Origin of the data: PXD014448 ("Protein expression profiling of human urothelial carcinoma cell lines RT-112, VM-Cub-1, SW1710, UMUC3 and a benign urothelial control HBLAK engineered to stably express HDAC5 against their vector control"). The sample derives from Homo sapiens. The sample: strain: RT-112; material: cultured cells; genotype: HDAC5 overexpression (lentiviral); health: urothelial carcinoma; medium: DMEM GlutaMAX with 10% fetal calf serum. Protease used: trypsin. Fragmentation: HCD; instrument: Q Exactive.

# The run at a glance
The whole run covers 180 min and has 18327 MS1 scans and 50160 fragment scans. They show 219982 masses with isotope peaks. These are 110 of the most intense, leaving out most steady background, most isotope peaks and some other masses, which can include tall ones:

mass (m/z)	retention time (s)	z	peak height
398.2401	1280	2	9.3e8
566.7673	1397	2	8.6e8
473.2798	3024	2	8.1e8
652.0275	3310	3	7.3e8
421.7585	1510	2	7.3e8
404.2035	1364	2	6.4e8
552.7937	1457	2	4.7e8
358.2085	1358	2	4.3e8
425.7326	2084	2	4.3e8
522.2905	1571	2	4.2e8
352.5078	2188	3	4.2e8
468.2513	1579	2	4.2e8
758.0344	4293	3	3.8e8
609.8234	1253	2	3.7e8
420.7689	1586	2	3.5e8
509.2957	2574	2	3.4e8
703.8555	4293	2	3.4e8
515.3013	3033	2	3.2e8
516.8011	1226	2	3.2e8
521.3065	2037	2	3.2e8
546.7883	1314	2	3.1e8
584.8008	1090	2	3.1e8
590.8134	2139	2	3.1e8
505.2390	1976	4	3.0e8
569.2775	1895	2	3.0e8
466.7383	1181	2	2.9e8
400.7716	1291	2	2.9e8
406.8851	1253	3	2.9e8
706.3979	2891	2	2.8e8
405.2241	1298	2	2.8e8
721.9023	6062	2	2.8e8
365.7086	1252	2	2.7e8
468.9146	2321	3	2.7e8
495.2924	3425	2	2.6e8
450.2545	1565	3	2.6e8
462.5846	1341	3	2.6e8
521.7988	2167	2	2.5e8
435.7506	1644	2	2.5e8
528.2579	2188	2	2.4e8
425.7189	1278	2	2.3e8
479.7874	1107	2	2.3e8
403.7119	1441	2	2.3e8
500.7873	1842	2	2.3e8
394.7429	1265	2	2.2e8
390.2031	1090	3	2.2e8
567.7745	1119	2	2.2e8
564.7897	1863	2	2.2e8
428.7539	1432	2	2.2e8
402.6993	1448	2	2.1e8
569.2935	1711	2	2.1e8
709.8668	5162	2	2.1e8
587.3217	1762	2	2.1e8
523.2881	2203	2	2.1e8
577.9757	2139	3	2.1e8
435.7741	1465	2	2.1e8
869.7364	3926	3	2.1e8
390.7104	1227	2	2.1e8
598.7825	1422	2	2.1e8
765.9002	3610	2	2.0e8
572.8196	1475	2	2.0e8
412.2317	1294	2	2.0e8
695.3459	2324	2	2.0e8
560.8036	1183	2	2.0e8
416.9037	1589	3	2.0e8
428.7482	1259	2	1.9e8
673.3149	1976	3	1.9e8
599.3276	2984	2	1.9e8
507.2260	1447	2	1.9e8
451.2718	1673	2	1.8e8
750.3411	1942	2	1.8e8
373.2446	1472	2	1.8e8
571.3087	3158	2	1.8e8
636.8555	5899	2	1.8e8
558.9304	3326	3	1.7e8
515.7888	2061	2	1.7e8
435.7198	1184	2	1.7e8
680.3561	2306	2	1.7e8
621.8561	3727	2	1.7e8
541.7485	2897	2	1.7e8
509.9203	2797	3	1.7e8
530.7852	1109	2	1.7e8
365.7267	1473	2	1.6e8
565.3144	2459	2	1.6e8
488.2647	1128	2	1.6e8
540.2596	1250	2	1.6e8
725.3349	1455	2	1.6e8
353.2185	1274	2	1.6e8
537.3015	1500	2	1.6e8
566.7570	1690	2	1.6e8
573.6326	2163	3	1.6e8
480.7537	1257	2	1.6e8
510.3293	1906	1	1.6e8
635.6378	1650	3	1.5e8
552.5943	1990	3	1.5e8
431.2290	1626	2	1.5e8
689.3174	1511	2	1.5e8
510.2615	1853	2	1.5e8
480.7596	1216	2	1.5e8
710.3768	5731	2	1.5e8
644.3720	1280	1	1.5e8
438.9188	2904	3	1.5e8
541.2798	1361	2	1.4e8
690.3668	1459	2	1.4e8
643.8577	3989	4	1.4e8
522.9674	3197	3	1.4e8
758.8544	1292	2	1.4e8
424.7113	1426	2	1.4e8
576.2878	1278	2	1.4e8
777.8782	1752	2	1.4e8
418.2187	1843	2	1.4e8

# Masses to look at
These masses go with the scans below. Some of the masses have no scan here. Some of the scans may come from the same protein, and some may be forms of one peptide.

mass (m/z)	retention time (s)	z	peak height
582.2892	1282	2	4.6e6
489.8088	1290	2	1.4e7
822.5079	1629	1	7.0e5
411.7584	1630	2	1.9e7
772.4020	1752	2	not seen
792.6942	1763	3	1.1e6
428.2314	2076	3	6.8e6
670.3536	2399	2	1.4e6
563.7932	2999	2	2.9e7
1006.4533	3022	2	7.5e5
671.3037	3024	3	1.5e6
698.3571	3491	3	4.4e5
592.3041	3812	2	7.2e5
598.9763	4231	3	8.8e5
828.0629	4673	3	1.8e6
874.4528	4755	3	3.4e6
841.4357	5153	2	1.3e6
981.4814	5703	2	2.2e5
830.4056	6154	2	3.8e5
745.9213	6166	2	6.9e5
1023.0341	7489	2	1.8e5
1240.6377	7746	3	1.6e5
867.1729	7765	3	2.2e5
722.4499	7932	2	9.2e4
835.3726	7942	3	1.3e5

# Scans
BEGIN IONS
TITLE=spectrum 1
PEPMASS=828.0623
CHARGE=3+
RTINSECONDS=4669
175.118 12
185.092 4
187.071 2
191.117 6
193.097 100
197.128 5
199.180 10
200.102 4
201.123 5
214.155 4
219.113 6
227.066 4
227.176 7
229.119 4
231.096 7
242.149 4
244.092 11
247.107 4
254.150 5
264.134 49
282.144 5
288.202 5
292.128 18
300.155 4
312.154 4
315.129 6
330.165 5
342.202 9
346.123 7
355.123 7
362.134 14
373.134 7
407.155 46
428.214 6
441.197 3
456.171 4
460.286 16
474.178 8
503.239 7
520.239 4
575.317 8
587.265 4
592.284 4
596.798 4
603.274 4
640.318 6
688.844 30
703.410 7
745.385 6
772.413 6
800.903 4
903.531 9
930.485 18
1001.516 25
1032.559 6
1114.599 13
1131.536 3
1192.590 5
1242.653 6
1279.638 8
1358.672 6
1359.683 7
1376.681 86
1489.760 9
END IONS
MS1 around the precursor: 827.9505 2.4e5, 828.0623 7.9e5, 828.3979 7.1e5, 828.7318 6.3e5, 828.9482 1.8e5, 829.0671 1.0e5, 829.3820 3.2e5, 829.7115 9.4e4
Matches:
  [+57.0215]-YADLTEDQLPSC[+57.0215]ESLKDTIAR	high, 90%
Assignments: y1 175.118 | int. PS 185.092 | int. AD 187.071 | a1 193.097 | int. SL 201.123 | int. QL-CO 214.155 | int. DL 229.119 | int. TE 231.096 | int. QL 242.149 | int. DQ 244.092 | a2 264.134 | b2 292.128 | int. ADL 300.155 | int. DLT-H2O 312.154 | int. DLT 330.165 | int. TED 346.123 | int. EDQ-H2O 355.123 | int. EDQ 373.134 | b3 407.155 | y4 460.286 | int. TEDQ 474.178 | b4 520.239 | y5 575.317 | y10++ 596.798 | b5-H2O 603.274 | y11++ 640.318 | y12++ 688.844 | y6 703.410 | y13++ 745.385 | y14-NH3++ 800.903 | y8 903.531 | y9 1032.559 | y20++ 1131.536 | y10 1192.590 | y11 1279.638 | y12-H2O 1358.672 | y12-H2O M+1 1359.683 | y12 1376.681 | y13 1489.760

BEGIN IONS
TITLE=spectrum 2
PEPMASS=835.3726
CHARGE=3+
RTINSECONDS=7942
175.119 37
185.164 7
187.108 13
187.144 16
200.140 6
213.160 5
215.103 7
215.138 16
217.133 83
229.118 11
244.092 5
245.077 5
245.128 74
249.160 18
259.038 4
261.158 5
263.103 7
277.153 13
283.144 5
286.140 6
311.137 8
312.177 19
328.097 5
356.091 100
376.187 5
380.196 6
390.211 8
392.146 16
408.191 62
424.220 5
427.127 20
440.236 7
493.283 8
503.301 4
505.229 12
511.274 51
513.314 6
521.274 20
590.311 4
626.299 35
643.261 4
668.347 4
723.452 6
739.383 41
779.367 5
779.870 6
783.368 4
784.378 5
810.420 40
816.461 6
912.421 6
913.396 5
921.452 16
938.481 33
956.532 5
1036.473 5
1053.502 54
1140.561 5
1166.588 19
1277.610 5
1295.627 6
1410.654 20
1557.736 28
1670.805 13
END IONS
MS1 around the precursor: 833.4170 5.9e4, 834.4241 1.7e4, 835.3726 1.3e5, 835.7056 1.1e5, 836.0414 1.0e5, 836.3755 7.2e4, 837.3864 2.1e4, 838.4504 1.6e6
Matches:
  C[+39.9949]DPAPFYLFDEIDQALDAQHR	moderate, 75%
  other	very low, 25%
Assignments: y1 175.119 | int. PF-CO 217.133 | int. ID 229.118 | int. DQ 244.092 | int. DE 245.077 | int. PF 245.128 | int. YL-CO 249.160 | b2 259.038 | int. LF 261.158 | int. FD 263.103 | int. YL 277.153 | int. FY-CO 283.144 | int. FY 311.137 | y2 312.177 | a3 328.097 | b3 356.091 | int. LFD 376.187 | int. FDE 392.146 | int. PFY 408.191 | int. FYL 424.220 | b4 427.127 | y3 440.236 | int. LFDE 505.229 | y4 511.274 | int. PFYL 521.274 | y5 626.299 | int. PFYLF 668.347 | y6 739.383 | y13++ 779.367 | y13++ M+1 779.870 | int. PFYLFD 783.368 | y7 810.420 | y8-NH3 921.452 | y8 938.481 | y9-NH3 1036.473 | y9 1053.502 | y10 1166.588 | y11-H2O 1277.610 | y11 1295.627 | y12 1410.654 | y13 1557.736 | y14 1670.805

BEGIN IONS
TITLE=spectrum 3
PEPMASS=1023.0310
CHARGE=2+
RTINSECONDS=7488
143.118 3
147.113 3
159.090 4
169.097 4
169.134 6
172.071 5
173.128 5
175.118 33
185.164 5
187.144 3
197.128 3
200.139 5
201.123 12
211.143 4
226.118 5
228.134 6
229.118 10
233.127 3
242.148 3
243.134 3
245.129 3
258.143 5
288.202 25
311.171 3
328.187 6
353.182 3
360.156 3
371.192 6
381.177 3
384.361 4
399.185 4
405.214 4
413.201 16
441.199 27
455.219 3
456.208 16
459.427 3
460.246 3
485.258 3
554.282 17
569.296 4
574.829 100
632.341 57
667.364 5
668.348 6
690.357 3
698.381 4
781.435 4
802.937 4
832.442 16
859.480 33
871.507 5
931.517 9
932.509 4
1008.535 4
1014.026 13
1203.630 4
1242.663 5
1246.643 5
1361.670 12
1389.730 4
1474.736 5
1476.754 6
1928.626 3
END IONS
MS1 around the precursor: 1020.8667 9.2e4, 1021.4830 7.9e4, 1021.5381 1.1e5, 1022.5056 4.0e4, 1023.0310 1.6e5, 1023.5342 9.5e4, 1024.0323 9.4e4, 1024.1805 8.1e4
Matches:
  [-17.0265]-QSSLGLSFFNSILAHGDLR	very high, 99%
Assignments: y1 175.118 | int. SLG 258.143 | y2 288.202 | a4 371.192 | b4-H2O 381.177 | b4 399.185 | int. GLSF 405.214 | b5 456.208 | y4 460.246 | b6 569.296 | y6 668.348 | y7 781.435 | precursor-H2O++ 1014.026 | y11 1242.663 | y12 1389.730 | y13 1476.754

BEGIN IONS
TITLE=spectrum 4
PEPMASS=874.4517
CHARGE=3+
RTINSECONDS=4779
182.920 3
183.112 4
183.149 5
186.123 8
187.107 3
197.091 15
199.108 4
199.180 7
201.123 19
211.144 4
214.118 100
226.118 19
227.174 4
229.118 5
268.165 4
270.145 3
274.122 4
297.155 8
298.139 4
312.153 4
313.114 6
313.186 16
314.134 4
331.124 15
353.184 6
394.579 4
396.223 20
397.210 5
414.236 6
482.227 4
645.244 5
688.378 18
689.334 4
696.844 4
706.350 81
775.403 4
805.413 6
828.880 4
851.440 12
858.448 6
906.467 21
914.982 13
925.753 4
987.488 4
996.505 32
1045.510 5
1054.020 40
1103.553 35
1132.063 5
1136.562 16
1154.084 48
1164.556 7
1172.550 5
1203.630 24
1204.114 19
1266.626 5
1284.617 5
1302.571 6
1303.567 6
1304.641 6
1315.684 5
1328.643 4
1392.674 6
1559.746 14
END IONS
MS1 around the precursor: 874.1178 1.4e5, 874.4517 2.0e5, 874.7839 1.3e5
Matches: no reliable match

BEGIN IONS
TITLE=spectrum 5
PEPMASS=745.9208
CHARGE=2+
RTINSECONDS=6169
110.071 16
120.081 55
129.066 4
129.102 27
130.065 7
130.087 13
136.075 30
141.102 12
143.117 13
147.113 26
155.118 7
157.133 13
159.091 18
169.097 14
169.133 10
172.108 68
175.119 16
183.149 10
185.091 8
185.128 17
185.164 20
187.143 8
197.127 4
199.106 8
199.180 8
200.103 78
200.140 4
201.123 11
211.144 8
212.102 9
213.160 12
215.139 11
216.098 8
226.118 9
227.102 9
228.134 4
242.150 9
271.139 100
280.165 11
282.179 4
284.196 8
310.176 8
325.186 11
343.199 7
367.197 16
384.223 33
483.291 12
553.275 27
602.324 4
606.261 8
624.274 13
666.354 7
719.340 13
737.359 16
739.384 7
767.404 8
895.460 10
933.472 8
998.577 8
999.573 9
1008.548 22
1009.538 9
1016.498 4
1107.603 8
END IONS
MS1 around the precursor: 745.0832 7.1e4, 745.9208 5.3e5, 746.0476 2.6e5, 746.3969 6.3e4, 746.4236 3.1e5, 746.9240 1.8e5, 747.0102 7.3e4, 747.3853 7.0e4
Matches:
  [+57.0215]-AAALVLQTIWGYK	high, 85%
  other	very low, 15%
Assignments: b1 129.066 | y1-H2O 129.102 | y1-NH3 130.087 | imm(Y) 136.075 | y1 147.113 | int. AL-CO 157.133 | imm(W) 159.091 | a2 172.108 | int. AL 185.128 | int. LV-CO 185.164 | int. TI-CO 187.143 | int. TI-H2O 197.127 | b2 200.103 | int. LV 213.160 | int. TI 215.139 | int. LQ 242.150 | b3 271.139 | int. ALV 284.196 | y2 310.176 | int. LQT-H2O 325.186 | int. LQT 343.199 | y3 367.197 | b4 384.223 | b5 483.291 | y4 553.275 | y5 666.354 | y6 767.404 | y7 895.460 | y8 1008.548

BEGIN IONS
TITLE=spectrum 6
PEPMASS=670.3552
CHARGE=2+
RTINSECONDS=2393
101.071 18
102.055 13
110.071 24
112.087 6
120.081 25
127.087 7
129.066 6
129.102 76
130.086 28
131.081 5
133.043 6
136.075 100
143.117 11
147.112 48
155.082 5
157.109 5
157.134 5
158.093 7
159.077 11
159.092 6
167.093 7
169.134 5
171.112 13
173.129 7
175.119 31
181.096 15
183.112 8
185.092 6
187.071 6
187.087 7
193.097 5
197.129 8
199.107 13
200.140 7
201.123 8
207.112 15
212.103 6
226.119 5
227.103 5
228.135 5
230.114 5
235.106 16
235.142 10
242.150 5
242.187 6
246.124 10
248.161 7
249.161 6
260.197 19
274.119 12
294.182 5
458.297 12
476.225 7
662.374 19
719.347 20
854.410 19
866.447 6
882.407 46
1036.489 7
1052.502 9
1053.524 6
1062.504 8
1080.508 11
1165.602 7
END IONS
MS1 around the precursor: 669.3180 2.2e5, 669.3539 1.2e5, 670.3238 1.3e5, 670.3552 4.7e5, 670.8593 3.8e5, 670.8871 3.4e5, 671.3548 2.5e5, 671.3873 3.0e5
Matches:
  [+57.0215]-RFDVSGYPTLK	low, 55%
  RFD[+57.0215]VSGYPTLK	very low, 10%
  RFD[+57.0215]VSGYPTIK	very low, 10%
  other	very low, 25%
Assignments (first sequence): imm(R-NH3) 112.087 | imm(F) 120.081 | y1-H2O 129.102 | y1-NH3 130.086 | imm(Y) 136.075 | y1 147.112 | y2-H2O 242.187 | y2 260.197 | y4 458.297 | b3 476.225 | b6 719.347 | a7 854.410 | b7 882.407 | b9-H2O 1062.504 | b9 1080.508

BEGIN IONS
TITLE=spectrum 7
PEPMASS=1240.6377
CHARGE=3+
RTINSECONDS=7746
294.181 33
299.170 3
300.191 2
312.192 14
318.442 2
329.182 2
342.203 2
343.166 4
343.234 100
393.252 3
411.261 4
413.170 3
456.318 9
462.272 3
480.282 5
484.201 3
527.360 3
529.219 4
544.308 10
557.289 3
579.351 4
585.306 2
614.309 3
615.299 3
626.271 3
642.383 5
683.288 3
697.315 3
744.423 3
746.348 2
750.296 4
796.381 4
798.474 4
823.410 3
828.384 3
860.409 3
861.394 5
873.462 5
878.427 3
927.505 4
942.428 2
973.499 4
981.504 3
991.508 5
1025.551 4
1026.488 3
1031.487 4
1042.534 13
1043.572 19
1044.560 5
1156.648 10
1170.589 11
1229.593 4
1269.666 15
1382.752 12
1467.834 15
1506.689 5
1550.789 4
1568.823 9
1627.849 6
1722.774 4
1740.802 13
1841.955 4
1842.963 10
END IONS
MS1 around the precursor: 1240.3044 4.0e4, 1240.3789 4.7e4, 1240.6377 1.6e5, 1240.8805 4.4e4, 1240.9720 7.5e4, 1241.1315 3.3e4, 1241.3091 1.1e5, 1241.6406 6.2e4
Matches:
  YTLNDTGLLGDDVEYAPLTVSVIVQDEGVDAIPVK selected as M+1	high, 90%
Assignments: int. PLT-H2O 294.181 | int. SVI 300.191 | int. PLT 312.192 | int. TLN 329.182 | y3 343.234 | int. PLTV 411.261 | y4 456.318 | y5 527.360 | y6 642.383 | y8 798.474 | b8-H2O 860.409 | b8-NH3 861.394 | b8 878.427 | y9 927.505 | b9-H2O 973.499 | b9 991.508 | b10-NH3 1031.487 | y10 1042.534 | y11 1170.589 | y12 1269.666 | y13 1382.752 | b14 1506.689 | y15 1568.823 | b16-H2O 1722.774 | b16 1740.802

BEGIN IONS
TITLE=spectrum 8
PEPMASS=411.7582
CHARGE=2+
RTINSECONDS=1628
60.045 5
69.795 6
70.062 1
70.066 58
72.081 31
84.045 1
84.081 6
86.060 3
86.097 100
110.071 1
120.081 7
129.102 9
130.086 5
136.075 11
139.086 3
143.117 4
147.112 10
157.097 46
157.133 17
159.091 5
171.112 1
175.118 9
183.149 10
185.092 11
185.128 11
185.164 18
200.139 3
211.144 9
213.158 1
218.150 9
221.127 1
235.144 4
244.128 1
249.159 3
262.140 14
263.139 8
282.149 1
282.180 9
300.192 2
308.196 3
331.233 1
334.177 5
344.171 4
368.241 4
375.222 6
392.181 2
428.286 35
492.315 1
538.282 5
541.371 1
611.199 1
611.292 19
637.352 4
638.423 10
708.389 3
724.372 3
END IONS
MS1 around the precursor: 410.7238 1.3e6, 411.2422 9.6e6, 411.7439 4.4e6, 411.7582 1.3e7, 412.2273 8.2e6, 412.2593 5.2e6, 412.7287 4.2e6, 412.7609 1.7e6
Matches:
  SPPIPLAK	very high, 99%
Assignments: a1 60.045 | imm(P) 70.066 | imm(K-NH3) 84.081 | imm(L/I) 86.097 | y1-H2O 129.102 | y1-NH3 130.086 | y1 147.112 | a2 157.097 | int. LA-CO 157.133 | int. PI-CO 183.149 | b2 185.092 | int. LA 185.128 | y2-H2O 200.139 | int. PI 211.144 | y2 218.150 | int. PLA 282.180 | int. PPI 308.196 | y3 331.233 | y7++ 368.241 | y4 428.286 | int. PIPLA 492.315 | y5 541.371 | y6 638.423

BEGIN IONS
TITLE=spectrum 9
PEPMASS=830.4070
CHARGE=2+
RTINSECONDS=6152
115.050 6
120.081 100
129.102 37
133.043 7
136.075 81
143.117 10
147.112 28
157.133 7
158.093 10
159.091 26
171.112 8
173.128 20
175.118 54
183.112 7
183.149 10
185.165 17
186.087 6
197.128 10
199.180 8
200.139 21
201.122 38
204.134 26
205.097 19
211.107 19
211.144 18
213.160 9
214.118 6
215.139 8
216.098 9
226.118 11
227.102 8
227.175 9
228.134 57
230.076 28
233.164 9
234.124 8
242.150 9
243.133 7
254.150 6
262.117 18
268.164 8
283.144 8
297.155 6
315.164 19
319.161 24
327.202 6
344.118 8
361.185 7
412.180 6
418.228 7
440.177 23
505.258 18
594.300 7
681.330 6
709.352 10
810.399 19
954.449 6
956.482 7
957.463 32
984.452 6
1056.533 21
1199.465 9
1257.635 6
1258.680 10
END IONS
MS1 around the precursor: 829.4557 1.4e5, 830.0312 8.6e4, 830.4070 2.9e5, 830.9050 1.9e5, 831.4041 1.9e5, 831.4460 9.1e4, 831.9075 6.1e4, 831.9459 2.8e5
Matches:
  GGDINFVFTGFSVN[+0.9840]GK	very high, 99%
Assignments: b2 115.050 | imm(F) 120.081 | y1-H2O 129.102 | y1 147.112 | y2 204.134 | b3 230.076 | y3 319.161 | int. NFV 361.185 | y4 418.228 | b5-NH3 440.177 | y5 505.258 | y7 709.352 | y8 810.399 | y9 957.463 | y10 1056.533

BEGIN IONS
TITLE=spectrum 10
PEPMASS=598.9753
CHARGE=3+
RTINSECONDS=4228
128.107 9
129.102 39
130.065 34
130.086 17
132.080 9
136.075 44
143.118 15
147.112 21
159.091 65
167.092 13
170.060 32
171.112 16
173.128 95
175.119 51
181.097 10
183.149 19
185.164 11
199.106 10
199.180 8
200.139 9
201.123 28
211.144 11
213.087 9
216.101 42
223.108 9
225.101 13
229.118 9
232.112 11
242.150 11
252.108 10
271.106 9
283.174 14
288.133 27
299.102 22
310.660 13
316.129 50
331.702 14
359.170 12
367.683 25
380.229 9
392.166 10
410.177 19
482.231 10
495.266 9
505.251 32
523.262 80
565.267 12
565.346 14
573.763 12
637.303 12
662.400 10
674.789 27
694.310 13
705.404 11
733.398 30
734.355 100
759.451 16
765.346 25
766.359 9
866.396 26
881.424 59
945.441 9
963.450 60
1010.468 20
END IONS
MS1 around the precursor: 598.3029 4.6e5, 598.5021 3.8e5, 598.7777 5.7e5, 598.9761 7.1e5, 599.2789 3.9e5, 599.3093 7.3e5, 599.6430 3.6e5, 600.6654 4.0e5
Matches:
  [+57.0215]-HGGTIPIVPTAEFQDR	moderate, 65%
  H[+57.0215]GGTIPIVPTAEFQDR	very low, 5%
  other	very low, 30%
Assignments (first sequence): a1 167.092 | y1 175.119 | b2 252.108 | b6++ 310.660 | b4-H2O 392.166 | b4 410.177 | y8++ 482.231 | a5 495.266 | b5-H2O 505.251 | b5 523.262 | y4 565.267 | y5 694.310 | a7 705.404 | b7 733.398 | y6 765.346 | y7 866.396 | y8-H2O 945.441 | y8 963.450

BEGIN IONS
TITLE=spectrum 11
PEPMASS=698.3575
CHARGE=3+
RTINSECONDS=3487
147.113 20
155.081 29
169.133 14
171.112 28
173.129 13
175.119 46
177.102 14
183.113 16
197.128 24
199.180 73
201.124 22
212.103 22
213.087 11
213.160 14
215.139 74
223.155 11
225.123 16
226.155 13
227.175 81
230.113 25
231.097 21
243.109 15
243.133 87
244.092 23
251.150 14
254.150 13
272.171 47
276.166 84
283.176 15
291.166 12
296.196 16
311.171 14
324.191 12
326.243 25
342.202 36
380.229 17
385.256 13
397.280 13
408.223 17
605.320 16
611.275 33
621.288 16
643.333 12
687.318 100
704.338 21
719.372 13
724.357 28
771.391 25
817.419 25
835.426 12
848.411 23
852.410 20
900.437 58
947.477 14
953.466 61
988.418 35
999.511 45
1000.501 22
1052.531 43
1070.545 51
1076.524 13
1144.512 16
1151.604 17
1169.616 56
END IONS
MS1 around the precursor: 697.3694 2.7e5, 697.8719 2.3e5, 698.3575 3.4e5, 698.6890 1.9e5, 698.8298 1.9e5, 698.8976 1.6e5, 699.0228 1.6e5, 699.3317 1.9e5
Matches:
  [+57.0215]-QKGADFLVTEVENGGSLGSK	very low, 20%
  QK[+57.0215]GADFLVTEVENGGSLGSK	very low, 10%
  other	moderate, 70%
Assignments (first sequence): y1 147.113 | b3-H2O++ 177.102 | y3 291.166 | y7 605.320 | b6-NH3 687.318 | b6 704.338 | y8 719.372 | b7 817.419 | y9 848.411 | y10 947.477 | b9-NH3 1000.501 | y11 1076.524

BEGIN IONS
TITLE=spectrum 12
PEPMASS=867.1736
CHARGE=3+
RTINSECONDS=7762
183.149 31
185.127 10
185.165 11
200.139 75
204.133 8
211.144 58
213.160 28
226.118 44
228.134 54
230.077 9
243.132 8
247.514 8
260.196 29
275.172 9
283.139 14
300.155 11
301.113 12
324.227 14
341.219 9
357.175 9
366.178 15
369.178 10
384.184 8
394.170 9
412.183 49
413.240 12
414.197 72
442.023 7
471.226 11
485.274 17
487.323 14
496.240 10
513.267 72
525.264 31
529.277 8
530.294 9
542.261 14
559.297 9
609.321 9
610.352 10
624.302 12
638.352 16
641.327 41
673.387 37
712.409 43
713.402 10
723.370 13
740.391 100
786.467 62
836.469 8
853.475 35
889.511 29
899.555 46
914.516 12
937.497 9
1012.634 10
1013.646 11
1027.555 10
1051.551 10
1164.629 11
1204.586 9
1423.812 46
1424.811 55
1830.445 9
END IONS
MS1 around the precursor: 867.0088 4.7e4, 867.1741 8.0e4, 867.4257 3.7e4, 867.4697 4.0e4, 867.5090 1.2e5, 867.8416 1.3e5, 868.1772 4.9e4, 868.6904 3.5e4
Matches:
  [+57.0215]-GIEGVQVIPLIPGAGEIIIADNIIK	moderate, 75%
  other	very low, 25%
Assignments: int. IP-CO 183.149 | int. IA 185.127 | int. VI-CO 185.165 | a2 200.139 | int. IP 211.144 | int. VI 213.160 | int. PGA 226.118 | b2 228.134 | int. DN 230.077 | int. IE 243.132 | y2 260.196 | int. PGAG 283.139 | int. IEG 300.155 | int. ADN 301.113 | int. IPL 324.227 | int. QVI 341.219 | b3 357.175 | int. PGAGE 412.183 | int. GEII 413.240 | b4 414.197 | a5 485.274 | y4 487.323 | b5 513.267 | int. PGAGEI 525.264 | b6-NH3 624.302 | b6 641.327 | y6 673.387 | y14++ 712.409 | b7-NH3 723.370 | b7 740.391 | y7 786.467 | b8 853.475 | y8 899.555 | y9 1012.634 | y14 1423.812 | y14 M+1 1424.811

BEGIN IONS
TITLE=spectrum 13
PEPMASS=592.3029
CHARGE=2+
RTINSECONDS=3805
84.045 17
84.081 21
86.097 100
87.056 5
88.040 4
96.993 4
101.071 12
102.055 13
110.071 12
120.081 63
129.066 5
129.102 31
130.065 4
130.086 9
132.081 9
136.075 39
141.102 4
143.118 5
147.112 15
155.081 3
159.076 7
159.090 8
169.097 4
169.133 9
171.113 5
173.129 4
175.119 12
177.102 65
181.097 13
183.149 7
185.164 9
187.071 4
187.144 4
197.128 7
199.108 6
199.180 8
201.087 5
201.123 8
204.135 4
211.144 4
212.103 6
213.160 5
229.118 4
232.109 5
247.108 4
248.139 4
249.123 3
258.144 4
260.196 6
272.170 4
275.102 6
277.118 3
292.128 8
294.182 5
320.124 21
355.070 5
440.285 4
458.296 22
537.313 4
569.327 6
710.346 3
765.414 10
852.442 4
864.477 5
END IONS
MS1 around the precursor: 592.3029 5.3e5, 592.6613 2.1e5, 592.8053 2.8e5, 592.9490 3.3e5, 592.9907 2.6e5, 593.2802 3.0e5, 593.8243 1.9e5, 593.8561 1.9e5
Matches:
  [+57.0215]-FDVSGYPTIK	very low, 35%
  [+57.0215]-FDVSGYPTLK	very low, 35%
  other	very low, 30%
Assignments (first sequence): imm(K-NH3) 84.081 | imm(L/I) 86.097 | imm(D) 88.040 | imm(F) 120.081 | y1-H2O 129.102 | y1-NH3 130.086 | imm(Y) 136.075 | y1 147.112 | int. PT-CO 171.113 | a1 177.102 | int. PT-H2O 181.097 | int. PT 199.108 | y2 260.196 | a2 292.128 | b2 320.124 | y4-H2O 440.285 | y4 458.296 | y7 765.414 | y8 864.477

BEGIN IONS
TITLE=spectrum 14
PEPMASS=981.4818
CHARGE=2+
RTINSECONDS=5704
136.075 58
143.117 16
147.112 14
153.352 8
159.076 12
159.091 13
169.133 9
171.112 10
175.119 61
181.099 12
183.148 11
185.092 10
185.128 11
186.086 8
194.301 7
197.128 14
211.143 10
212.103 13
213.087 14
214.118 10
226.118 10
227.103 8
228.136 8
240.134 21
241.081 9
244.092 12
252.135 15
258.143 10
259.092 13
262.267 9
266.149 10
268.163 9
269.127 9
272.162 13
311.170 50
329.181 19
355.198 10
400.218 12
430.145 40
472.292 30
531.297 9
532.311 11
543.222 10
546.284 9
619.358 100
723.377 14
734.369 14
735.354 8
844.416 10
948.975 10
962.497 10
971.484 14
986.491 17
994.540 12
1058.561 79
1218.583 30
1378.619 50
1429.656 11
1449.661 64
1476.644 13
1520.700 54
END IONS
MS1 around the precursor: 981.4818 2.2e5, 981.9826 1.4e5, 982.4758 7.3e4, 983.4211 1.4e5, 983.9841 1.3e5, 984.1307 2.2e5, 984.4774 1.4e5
Matches:
  GLSALAAC[+57.0215]C[+57.0215]PGAVDFPSLR	very high, 99%
Assignments: a2 143.117 | int. SA 159.076 | b2 171.112 | y1 175.119 | int. PS 185.092 | int. AL 185.128 | int. PGA 226.118 | int. GAV 228.136 | b3-H2O 240.134 | b3 258.143 | int. LSA 272.162 | b4-H2O 311.170 | b4 329.181 | y4 472.292 | y5 619.358 | y6 734.369 | y16-NH3++ 844.416 | y10 1058.561 | y11 1218.583 | y12 1378.619 | y13 1449.661 | y14 1520.700

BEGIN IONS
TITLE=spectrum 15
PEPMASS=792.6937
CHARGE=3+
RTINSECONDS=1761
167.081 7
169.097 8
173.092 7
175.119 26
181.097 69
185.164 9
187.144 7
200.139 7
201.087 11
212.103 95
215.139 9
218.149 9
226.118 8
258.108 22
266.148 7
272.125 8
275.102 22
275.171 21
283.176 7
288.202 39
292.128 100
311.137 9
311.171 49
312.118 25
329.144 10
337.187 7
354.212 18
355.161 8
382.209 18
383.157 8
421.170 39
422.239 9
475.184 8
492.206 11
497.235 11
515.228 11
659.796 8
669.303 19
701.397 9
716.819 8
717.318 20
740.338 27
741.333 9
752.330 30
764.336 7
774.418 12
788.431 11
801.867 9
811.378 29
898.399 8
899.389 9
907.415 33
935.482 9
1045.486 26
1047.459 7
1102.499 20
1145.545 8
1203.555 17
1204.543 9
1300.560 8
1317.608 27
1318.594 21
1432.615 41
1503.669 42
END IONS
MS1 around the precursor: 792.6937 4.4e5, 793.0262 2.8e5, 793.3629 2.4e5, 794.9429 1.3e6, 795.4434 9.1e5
Matches:
  YQEAAPNVANN[+0.9840]TGPHAASC[+57.0215]FGAK	high, 85%
  YQEAAPNVAN[+0.9840]NTGPHAASC[+57.0215]FGAK	very low, 15%
Assignments (first sequence): int. AP 169.097 | int. EA-CO 173.092 | y2-H2O 200.139 | int. EA 201.087 | int. PN 212.103 | y2 218.149 | int. QE 258.108 | int. EAA 272.125 | b2-NH3 275.102 | y3 275.171 | b2 292.128 | int. QEA-H2O 311.137 | int. PNV 311.171 | int. QEA 329.144 | int. APNV 382.209 | b3 421.170 | y4 422.239 | b4-NH3 475.184 | b4 492.206 | y13++ 659.796 | y6 669.303 | y14++ 716.819 | y7 740.338 | y15++ 752.330 | y16++ 801.867 | y8 811.378 | y18-H2O++ 898.399 | y18++ 907.415 | y10 1045.486 | y11 1102.499 | y12 1203.555 | y13-H2O 1300.560 | y13 1318.594 | y14 1432.615 | y15 1503.669

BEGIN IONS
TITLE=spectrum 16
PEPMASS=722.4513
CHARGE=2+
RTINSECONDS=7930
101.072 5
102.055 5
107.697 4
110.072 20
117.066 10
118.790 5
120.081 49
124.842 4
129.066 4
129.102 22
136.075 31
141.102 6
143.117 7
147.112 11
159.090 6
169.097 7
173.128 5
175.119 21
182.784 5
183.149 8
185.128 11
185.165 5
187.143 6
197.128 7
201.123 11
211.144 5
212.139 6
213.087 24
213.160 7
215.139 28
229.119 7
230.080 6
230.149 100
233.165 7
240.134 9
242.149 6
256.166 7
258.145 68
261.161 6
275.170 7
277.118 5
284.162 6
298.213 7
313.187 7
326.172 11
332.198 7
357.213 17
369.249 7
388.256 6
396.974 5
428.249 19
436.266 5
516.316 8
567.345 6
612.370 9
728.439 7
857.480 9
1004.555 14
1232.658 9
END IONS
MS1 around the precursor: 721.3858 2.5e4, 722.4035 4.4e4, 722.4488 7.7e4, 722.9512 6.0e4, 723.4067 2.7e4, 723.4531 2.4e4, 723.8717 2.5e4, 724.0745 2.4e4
Matches:
  [+57.0215]-SLVALALIFAIQK	moderate, 70%
  other	very low, 30%
Assignments: imm(Q) 101.072 | a1 117.066 | imm(F) 120.081 | y1-H2O 129.102 | y1 147.112 | int. AL 185.128 | int. LV-CO 185.165 | int. LV 213.160 | a2 230.149 | int. IF-CO 233.165 | b2-H2O 240.134 | int. IQ 242.149 | int. ALA 256.166 | b2 258.145 | int. IF 261.161 | y2 275.170 | int. LAL 298.213 | int. AIQ 313.187 | int. IFA 332.198 | b3 357.213 | int. ALAL 369.249 | y3 388.256 | b4 428.249 | b6 612.370

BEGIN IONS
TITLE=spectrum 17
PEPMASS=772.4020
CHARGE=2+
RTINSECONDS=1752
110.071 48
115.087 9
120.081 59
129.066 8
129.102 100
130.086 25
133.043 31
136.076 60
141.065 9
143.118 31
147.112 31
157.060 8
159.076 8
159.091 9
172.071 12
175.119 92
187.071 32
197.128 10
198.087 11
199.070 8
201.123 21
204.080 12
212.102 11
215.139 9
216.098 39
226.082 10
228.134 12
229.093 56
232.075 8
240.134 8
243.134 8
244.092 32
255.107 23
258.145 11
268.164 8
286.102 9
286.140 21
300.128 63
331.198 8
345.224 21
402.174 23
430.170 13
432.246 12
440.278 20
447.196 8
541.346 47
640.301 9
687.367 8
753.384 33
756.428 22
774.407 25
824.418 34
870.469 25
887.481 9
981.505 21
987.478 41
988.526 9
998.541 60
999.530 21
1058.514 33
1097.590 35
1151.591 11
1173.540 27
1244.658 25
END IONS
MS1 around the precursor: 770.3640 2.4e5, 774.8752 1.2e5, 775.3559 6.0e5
Matches:
  [+57.0215]-GGGAFVQNSQPVAVR	moderate, 65%
  other	very low, 35%
Assignments: imm(F) 120.081 | b2 172.071 | y1 175.119 | b3 229.093 | int. PVA 268.164 | b4 300.128 | y3 345.224 | b5 447.196 | y5 541.346 | y7 756.428 | y8 870.469 | y9-NH3 981.505 | y9 998.541 | y10 1097.590 | y11 1244.658

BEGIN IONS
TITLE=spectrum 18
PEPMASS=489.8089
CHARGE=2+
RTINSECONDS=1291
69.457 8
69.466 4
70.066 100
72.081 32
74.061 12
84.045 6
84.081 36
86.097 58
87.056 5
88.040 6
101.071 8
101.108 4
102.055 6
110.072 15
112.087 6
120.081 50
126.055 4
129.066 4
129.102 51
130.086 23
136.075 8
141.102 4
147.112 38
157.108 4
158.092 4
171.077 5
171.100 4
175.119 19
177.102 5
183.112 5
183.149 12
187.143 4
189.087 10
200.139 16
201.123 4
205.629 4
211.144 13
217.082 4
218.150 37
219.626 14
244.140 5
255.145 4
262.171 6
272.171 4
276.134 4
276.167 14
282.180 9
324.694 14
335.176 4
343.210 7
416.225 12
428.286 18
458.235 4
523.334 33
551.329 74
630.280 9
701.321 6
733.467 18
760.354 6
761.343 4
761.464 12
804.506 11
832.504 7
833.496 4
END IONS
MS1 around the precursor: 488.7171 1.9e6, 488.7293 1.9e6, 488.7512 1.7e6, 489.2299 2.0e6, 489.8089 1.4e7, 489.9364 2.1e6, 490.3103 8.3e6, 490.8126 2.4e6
Relative to scan 8, the neutral mass is about 156.10 Da heavier. Shared peaks include scan 8's y1, y2 and y4.
Matches:
  RSPPIPLAK	very high, 98%
Assignments: imm(P) 70.066 | imm(K-NH3) 84.081 | imm(L/I) 86.097 | imm(K) 101.108 | imm(R-NH3) 112.087 | y1-H2O 129.102 | y1-NH3 130.086 | y1 147.112 | int. PI-CO 183.149 | y2-H2O 200.139 | y2-NH3 201.123 | int. PI 211.144 | y2 218.150 | b4++ 219.626 | b2 244.140 | b5++ 276.167 | int. PLA 282.180 | b6++ 324.694 | y4 428.286 | a5 523.334 | b5 551.329 | a7 733.467 | b7 761.464 | a8 804.506 | b8 832.504

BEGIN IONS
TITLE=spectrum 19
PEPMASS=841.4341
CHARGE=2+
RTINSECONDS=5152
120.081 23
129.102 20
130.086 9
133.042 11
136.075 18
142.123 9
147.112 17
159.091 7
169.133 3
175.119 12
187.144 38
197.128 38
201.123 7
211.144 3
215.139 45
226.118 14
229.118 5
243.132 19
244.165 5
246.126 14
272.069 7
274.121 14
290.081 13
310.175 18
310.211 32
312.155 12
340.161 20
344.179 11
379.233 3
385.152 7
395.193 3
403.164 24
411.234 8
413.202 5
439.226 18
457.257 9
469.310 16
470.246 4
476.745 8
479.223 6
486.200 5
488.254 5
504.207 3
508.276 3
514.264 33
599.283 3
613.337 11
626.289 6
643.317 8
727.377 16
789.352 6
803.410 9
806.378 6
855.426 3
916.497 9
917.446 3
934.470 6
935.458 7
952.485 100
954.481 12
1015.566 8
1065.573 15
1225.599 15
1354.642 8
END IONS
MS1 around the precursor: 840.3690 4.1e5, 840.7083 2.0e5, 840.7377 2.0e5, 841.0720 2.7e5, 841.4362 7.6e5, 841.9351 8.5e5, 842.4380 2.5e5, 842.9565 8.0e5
Matches:
  ITLEC[+57.0215]LPQNVGFYK	very high, 99%
Assignments: imm(F) 120.081 | y1-H2O 129.102 | y1-NH3 130.086 | imm(C(cam)) 133.042 | imm(Y) 136.075 | y1 147.112 | a2 187.144 | b2-H2O 197.128 | int. LP 211.144 | b2 215.139 | int. PQ 226.118 | int. LE 243.132 | int. C[+57.0215]L-CO 246.126 | int. EC[+57.0215]-H2O 272.069 | int. C[+57.0215]L 274.121 | int. EC[+57.0215] 290.081 | y2 310.175 | b3-H2O 310.211 | int. PQN 340.161 | int. TLE 344.179 | int. LEC[+57.0215]-H2O 385.152 | int. LEC[+57.0215] 403.164 | int. PQNV 439.226 | y8++ 476.745 | int. TLEC[+57.0215] 504.207 | y4 514.264 | b5-H2O 599.283 | y5 613.337 | int. PQNVGF 643.317 | y6 727.377 | y7 855.426 | y8-NH3 935.458 | y8 952.485 | y9 1065.573 | y10 1225.599 | y11 1354.642

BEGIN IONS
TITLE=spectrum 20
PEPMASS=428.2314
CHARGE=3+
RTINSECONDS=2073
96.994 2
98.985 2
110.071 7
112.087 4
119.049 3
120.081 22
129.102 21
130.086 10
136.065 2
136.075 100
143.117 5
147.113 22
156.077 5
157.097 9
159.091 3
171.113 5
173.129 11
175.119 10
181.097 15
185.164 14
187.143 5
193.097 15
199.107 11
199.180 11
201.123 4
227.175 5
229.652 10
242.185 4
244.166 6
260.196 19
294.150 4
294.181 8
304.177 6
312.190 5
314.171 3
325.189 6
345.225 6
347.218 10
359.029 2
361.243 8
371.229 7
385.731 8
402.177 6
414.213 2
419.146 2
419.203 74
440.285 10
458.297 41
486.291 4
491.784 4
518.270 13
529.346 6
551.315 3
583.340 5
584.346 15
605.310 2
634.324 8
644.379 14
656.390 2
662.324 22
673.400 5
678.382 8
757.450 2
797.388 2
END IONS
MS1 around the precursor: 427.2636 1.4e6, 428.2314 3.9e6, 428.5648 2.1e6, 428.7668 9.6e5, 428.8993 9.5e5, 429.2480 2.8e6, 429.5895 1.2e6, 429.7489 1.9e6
Matches:
  RFDVSGYPTLK	low, 50%
  RFDVSGYPTIK	low, 50%
Assignments (first sequence): imm(R-NH3) 112.087 | imm(F) 120.081 | y1-H2O 129.102 | y1-NH3 130.086 | imm(Y) 136.075 | y1 147.113 | int. PT-CO 171.113 | int. PT-H2O 181.097 | int. PT 199.107 | y4++ 229.652 | y2-H2O 242.185 | y2 260.196 | b5-H2O++ 294.150 | int. PTL-H2O 294.181 | b2 304.177 | int. PTL 312.190 | y3 361.243 | b3-NH3 402.177 | b3 419.203 | y4-H2O 440.285 | y4 458.297 | b4 518.270 | b5 605.310 | b6 662.324 | y6 678.382

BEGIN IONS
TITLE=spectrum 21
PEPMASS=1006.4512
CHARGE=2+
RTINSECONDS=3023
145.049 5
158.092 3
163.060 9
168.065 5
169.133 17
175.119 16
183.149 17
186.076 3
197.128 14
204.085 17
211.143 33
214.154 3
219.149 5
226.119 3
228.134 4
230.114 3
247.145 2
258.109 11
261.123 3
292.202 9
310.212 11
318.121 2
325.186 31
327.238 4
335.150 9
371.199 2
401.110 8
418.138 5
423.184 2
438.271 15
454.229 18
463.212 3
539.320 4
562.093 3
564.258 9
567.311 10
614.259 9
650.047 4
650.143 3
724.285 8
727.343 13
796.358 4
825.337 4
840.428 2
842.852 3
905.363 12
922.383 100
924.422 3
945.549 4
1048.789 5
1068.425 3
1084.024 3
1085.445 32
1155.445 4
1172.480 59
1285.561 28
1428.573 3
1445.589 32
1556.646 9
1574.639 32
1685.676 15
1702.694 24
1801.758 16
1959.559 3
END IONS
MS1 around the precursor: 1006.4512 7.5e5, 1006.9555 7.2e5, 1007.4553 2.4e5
Matches:
  LPVQEC[+57.0215]LSYPTC[+57.0215]TQC[+57.0215]R	very high, 99%
Assignments: y1-NH3 158.092 | int. PV-CO 169.133 | y1 175.119 | a2 183.149 | int. PV 197.128 | b2 211.143 | int. VQ 228.134 | int. TQ 230.114 | int. QE 258.109 | int. YP 261.123 | b3-H2O 292.202 | b3 310.212 | y2-NH3 318.121 | int. PVQ 325.186 | y2 335.150 | int. QEC[+57.0215] 418.138 | b4 438.271 | int. PVQE 454.229 | y3 463.212 | a5 539.320 | y4 564.258 | b5 567.311 | int. PVQEC[+57.0215] 614.259 | y5 724.285 | b6 727.343 | y6 825.337 | b7 840.428 | y13-H2O++ 842.852 | y7-NH3 905.363 | y7 922.383 | y8-NH3 1068.425 | y8 1085.445 | y9-NH3 1155.445 | y9 1172.480 | y10 1285.561 | y11-NH3 1428.573 | y11 1445.589 | y12 1574.639 | y13-NH3 1685.676 | y13 1702.694 | y14 1801.758

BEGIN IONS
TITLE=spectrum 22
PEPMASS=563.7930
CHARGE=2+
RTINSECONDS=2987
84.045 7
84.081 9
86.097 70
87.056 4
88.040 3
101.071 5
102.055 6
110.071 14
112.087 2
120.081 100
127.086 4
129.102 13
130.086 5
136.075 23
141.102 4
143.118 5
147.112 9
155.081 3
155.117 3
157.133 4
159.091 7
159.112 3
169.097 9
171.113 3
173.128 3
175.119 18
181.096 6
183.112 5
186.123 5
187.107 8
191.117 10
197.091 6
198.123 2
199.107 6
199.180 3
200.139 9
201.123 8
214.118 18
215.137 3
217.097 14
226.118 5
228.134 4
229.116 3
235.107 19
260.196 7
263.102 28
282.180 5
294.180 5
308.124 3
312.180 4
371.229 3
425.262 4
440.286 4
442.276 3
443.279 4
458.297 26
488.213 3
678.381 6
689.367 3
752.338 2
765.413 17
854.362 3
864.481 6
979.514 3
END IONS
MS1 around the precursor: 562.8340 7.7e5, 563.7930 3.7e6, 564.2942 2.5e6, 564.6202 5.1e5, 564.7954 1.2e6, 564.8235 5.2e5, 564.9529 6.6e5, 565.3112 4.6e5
Matches:
  FDVSGYPTIK	low, 50%
  FDVSGYPTLK	low, 50%
Assignments (first sequence): imm(K-NH3) 84.081 | imm(L/I) 86.097 | imm(D) 88.040 | imm(F) 120.081 | y1-H2O 129.102 | y1-NH3 130.086 | imm(Y) 136.075 | y1 147.112 | int. VS-CO 159.112 | int. VS-H2O 169.097 | int. PT-CO 171.113 | int. PT-H2O 181.096 | int. VS 187.107 | int. PT 199.107 | int. TI 215.137 | a2 235.107 | y2 260.196 | b2 263.102 | int. SGY 308.124 | y4-H2O 440.286 | y4 458.297 | b5-H2O 488.213 | y6 678.381 | y7 765.413 | y8 864.481 | y9 979.514

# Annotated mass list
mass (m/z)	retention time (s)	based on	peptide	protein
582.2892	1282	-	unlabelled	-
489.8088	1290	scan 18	RSPPIPLAK	PDIA4
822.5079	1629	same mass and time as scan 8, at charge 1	SPPIPLAK	PDIA4
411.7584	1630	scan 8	SPPIPLAK	PDIA4
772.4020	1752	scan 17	[+57.0215]-GGGAFVQNSQPVAVR (uncertain)	KIF5B, if the peptide is right
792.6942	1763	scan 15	YQEAAPNVANN[+0.9840]TGPHAASC[+57.0215]FGAK (site uncertain)	CTNND1
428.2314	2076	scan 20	RFDVSGYPTLK (I or L uncertain)	PDIA4
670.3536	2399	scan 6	[+57.0215]-RFDVSGYPTLK (uncertain)	PDIA4, if the peptide is right
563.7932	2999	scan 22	FDVSGYPTIK (I or L uncertain)	PDIA4
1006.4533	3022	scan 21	LPVQEC[+57.0215]LSYPTC[+57.0215]TQC[+57.0215]R	PLXNB2
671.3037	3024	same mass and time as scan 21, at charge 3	LPVQEC[+57.0215]LSYPTC[+57.0215]TQC[+57.0215]R	PLXNB2
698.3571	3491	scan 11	[+57.0215]-QKGADFLVTEVENGGSLGSK (only a guess)	PKM, if the peptide is right
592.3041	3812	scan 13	[+57.0215]-FDVSGYPTIK (only a guess)	PDIA4, if the peptide is right
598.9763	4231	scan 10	[+57.0215]-HGGTIPIVPTAEFQDR (uncertain)	GLUD1, if the peptide is right
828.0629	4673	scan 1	[+57.0215]-YADLTEDQLPSC[+57.0215]ESLKDTIAR	PGAM1
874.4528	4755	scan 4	unlabelled	-
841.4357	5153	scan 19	ITLEC[+57.0215]LPQNVGFYK	GNPNAT1
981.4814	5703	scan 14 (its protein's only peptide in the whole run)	GLSALAAC[+57.0215]C[+57.0215]PGAVDFPSLR	SLC35C1 (rests on one peptide)
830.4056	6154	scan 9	GGDINFVFTGFSVN[+0.9840]GK	NOMO2 (or a close relative)
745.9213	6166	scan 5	[+57.0215]-AAALVLQTIWGYK	CTNND1
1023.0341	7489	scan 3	[-17.0265]-QSSLGLSFFNSILAHGDLR	VPS35L
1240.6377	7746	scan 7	YTLNDTGLLGDDVEYAPLTVSVIVQDEGVDAIPVK selected as M+1	PLXNB2
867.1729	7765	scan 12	[+57.0215]-GIEGVQVIPLIPGAGEIIIADNIIK (uncertain)	ABCD3, if the peptide is right
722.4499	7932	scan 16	[+57.0215]-SLVALALIFAIQK (uncertain)	SMC3, if the peptide is right
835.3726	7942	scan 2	C[+39.9949]DPAPFYLFDEIDQALDAQHR (uncertain)	SMC3, if the peptide is right

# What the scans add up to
- Scans 5 and 15: 2 peptides of Catenin delta-1 (CTNND1, O60716). These scans cover residues 600-622 and 821-833 of its 968 residues.
- Scans 7 and 21: 2 peptides of Plexin-B2 (PLXNB2, O15031). These scans cover residues 464-479 and 1446-1480 of its 1838 residues.
- Scans 8, 18, 20 and 22: 4 peptides of Protein disulfide-isomerase A4 (PDIA4, P13667). These scans cover residues 131-141 and 226-234 of its 645 residues. Scans 6 and 13 may belong here too.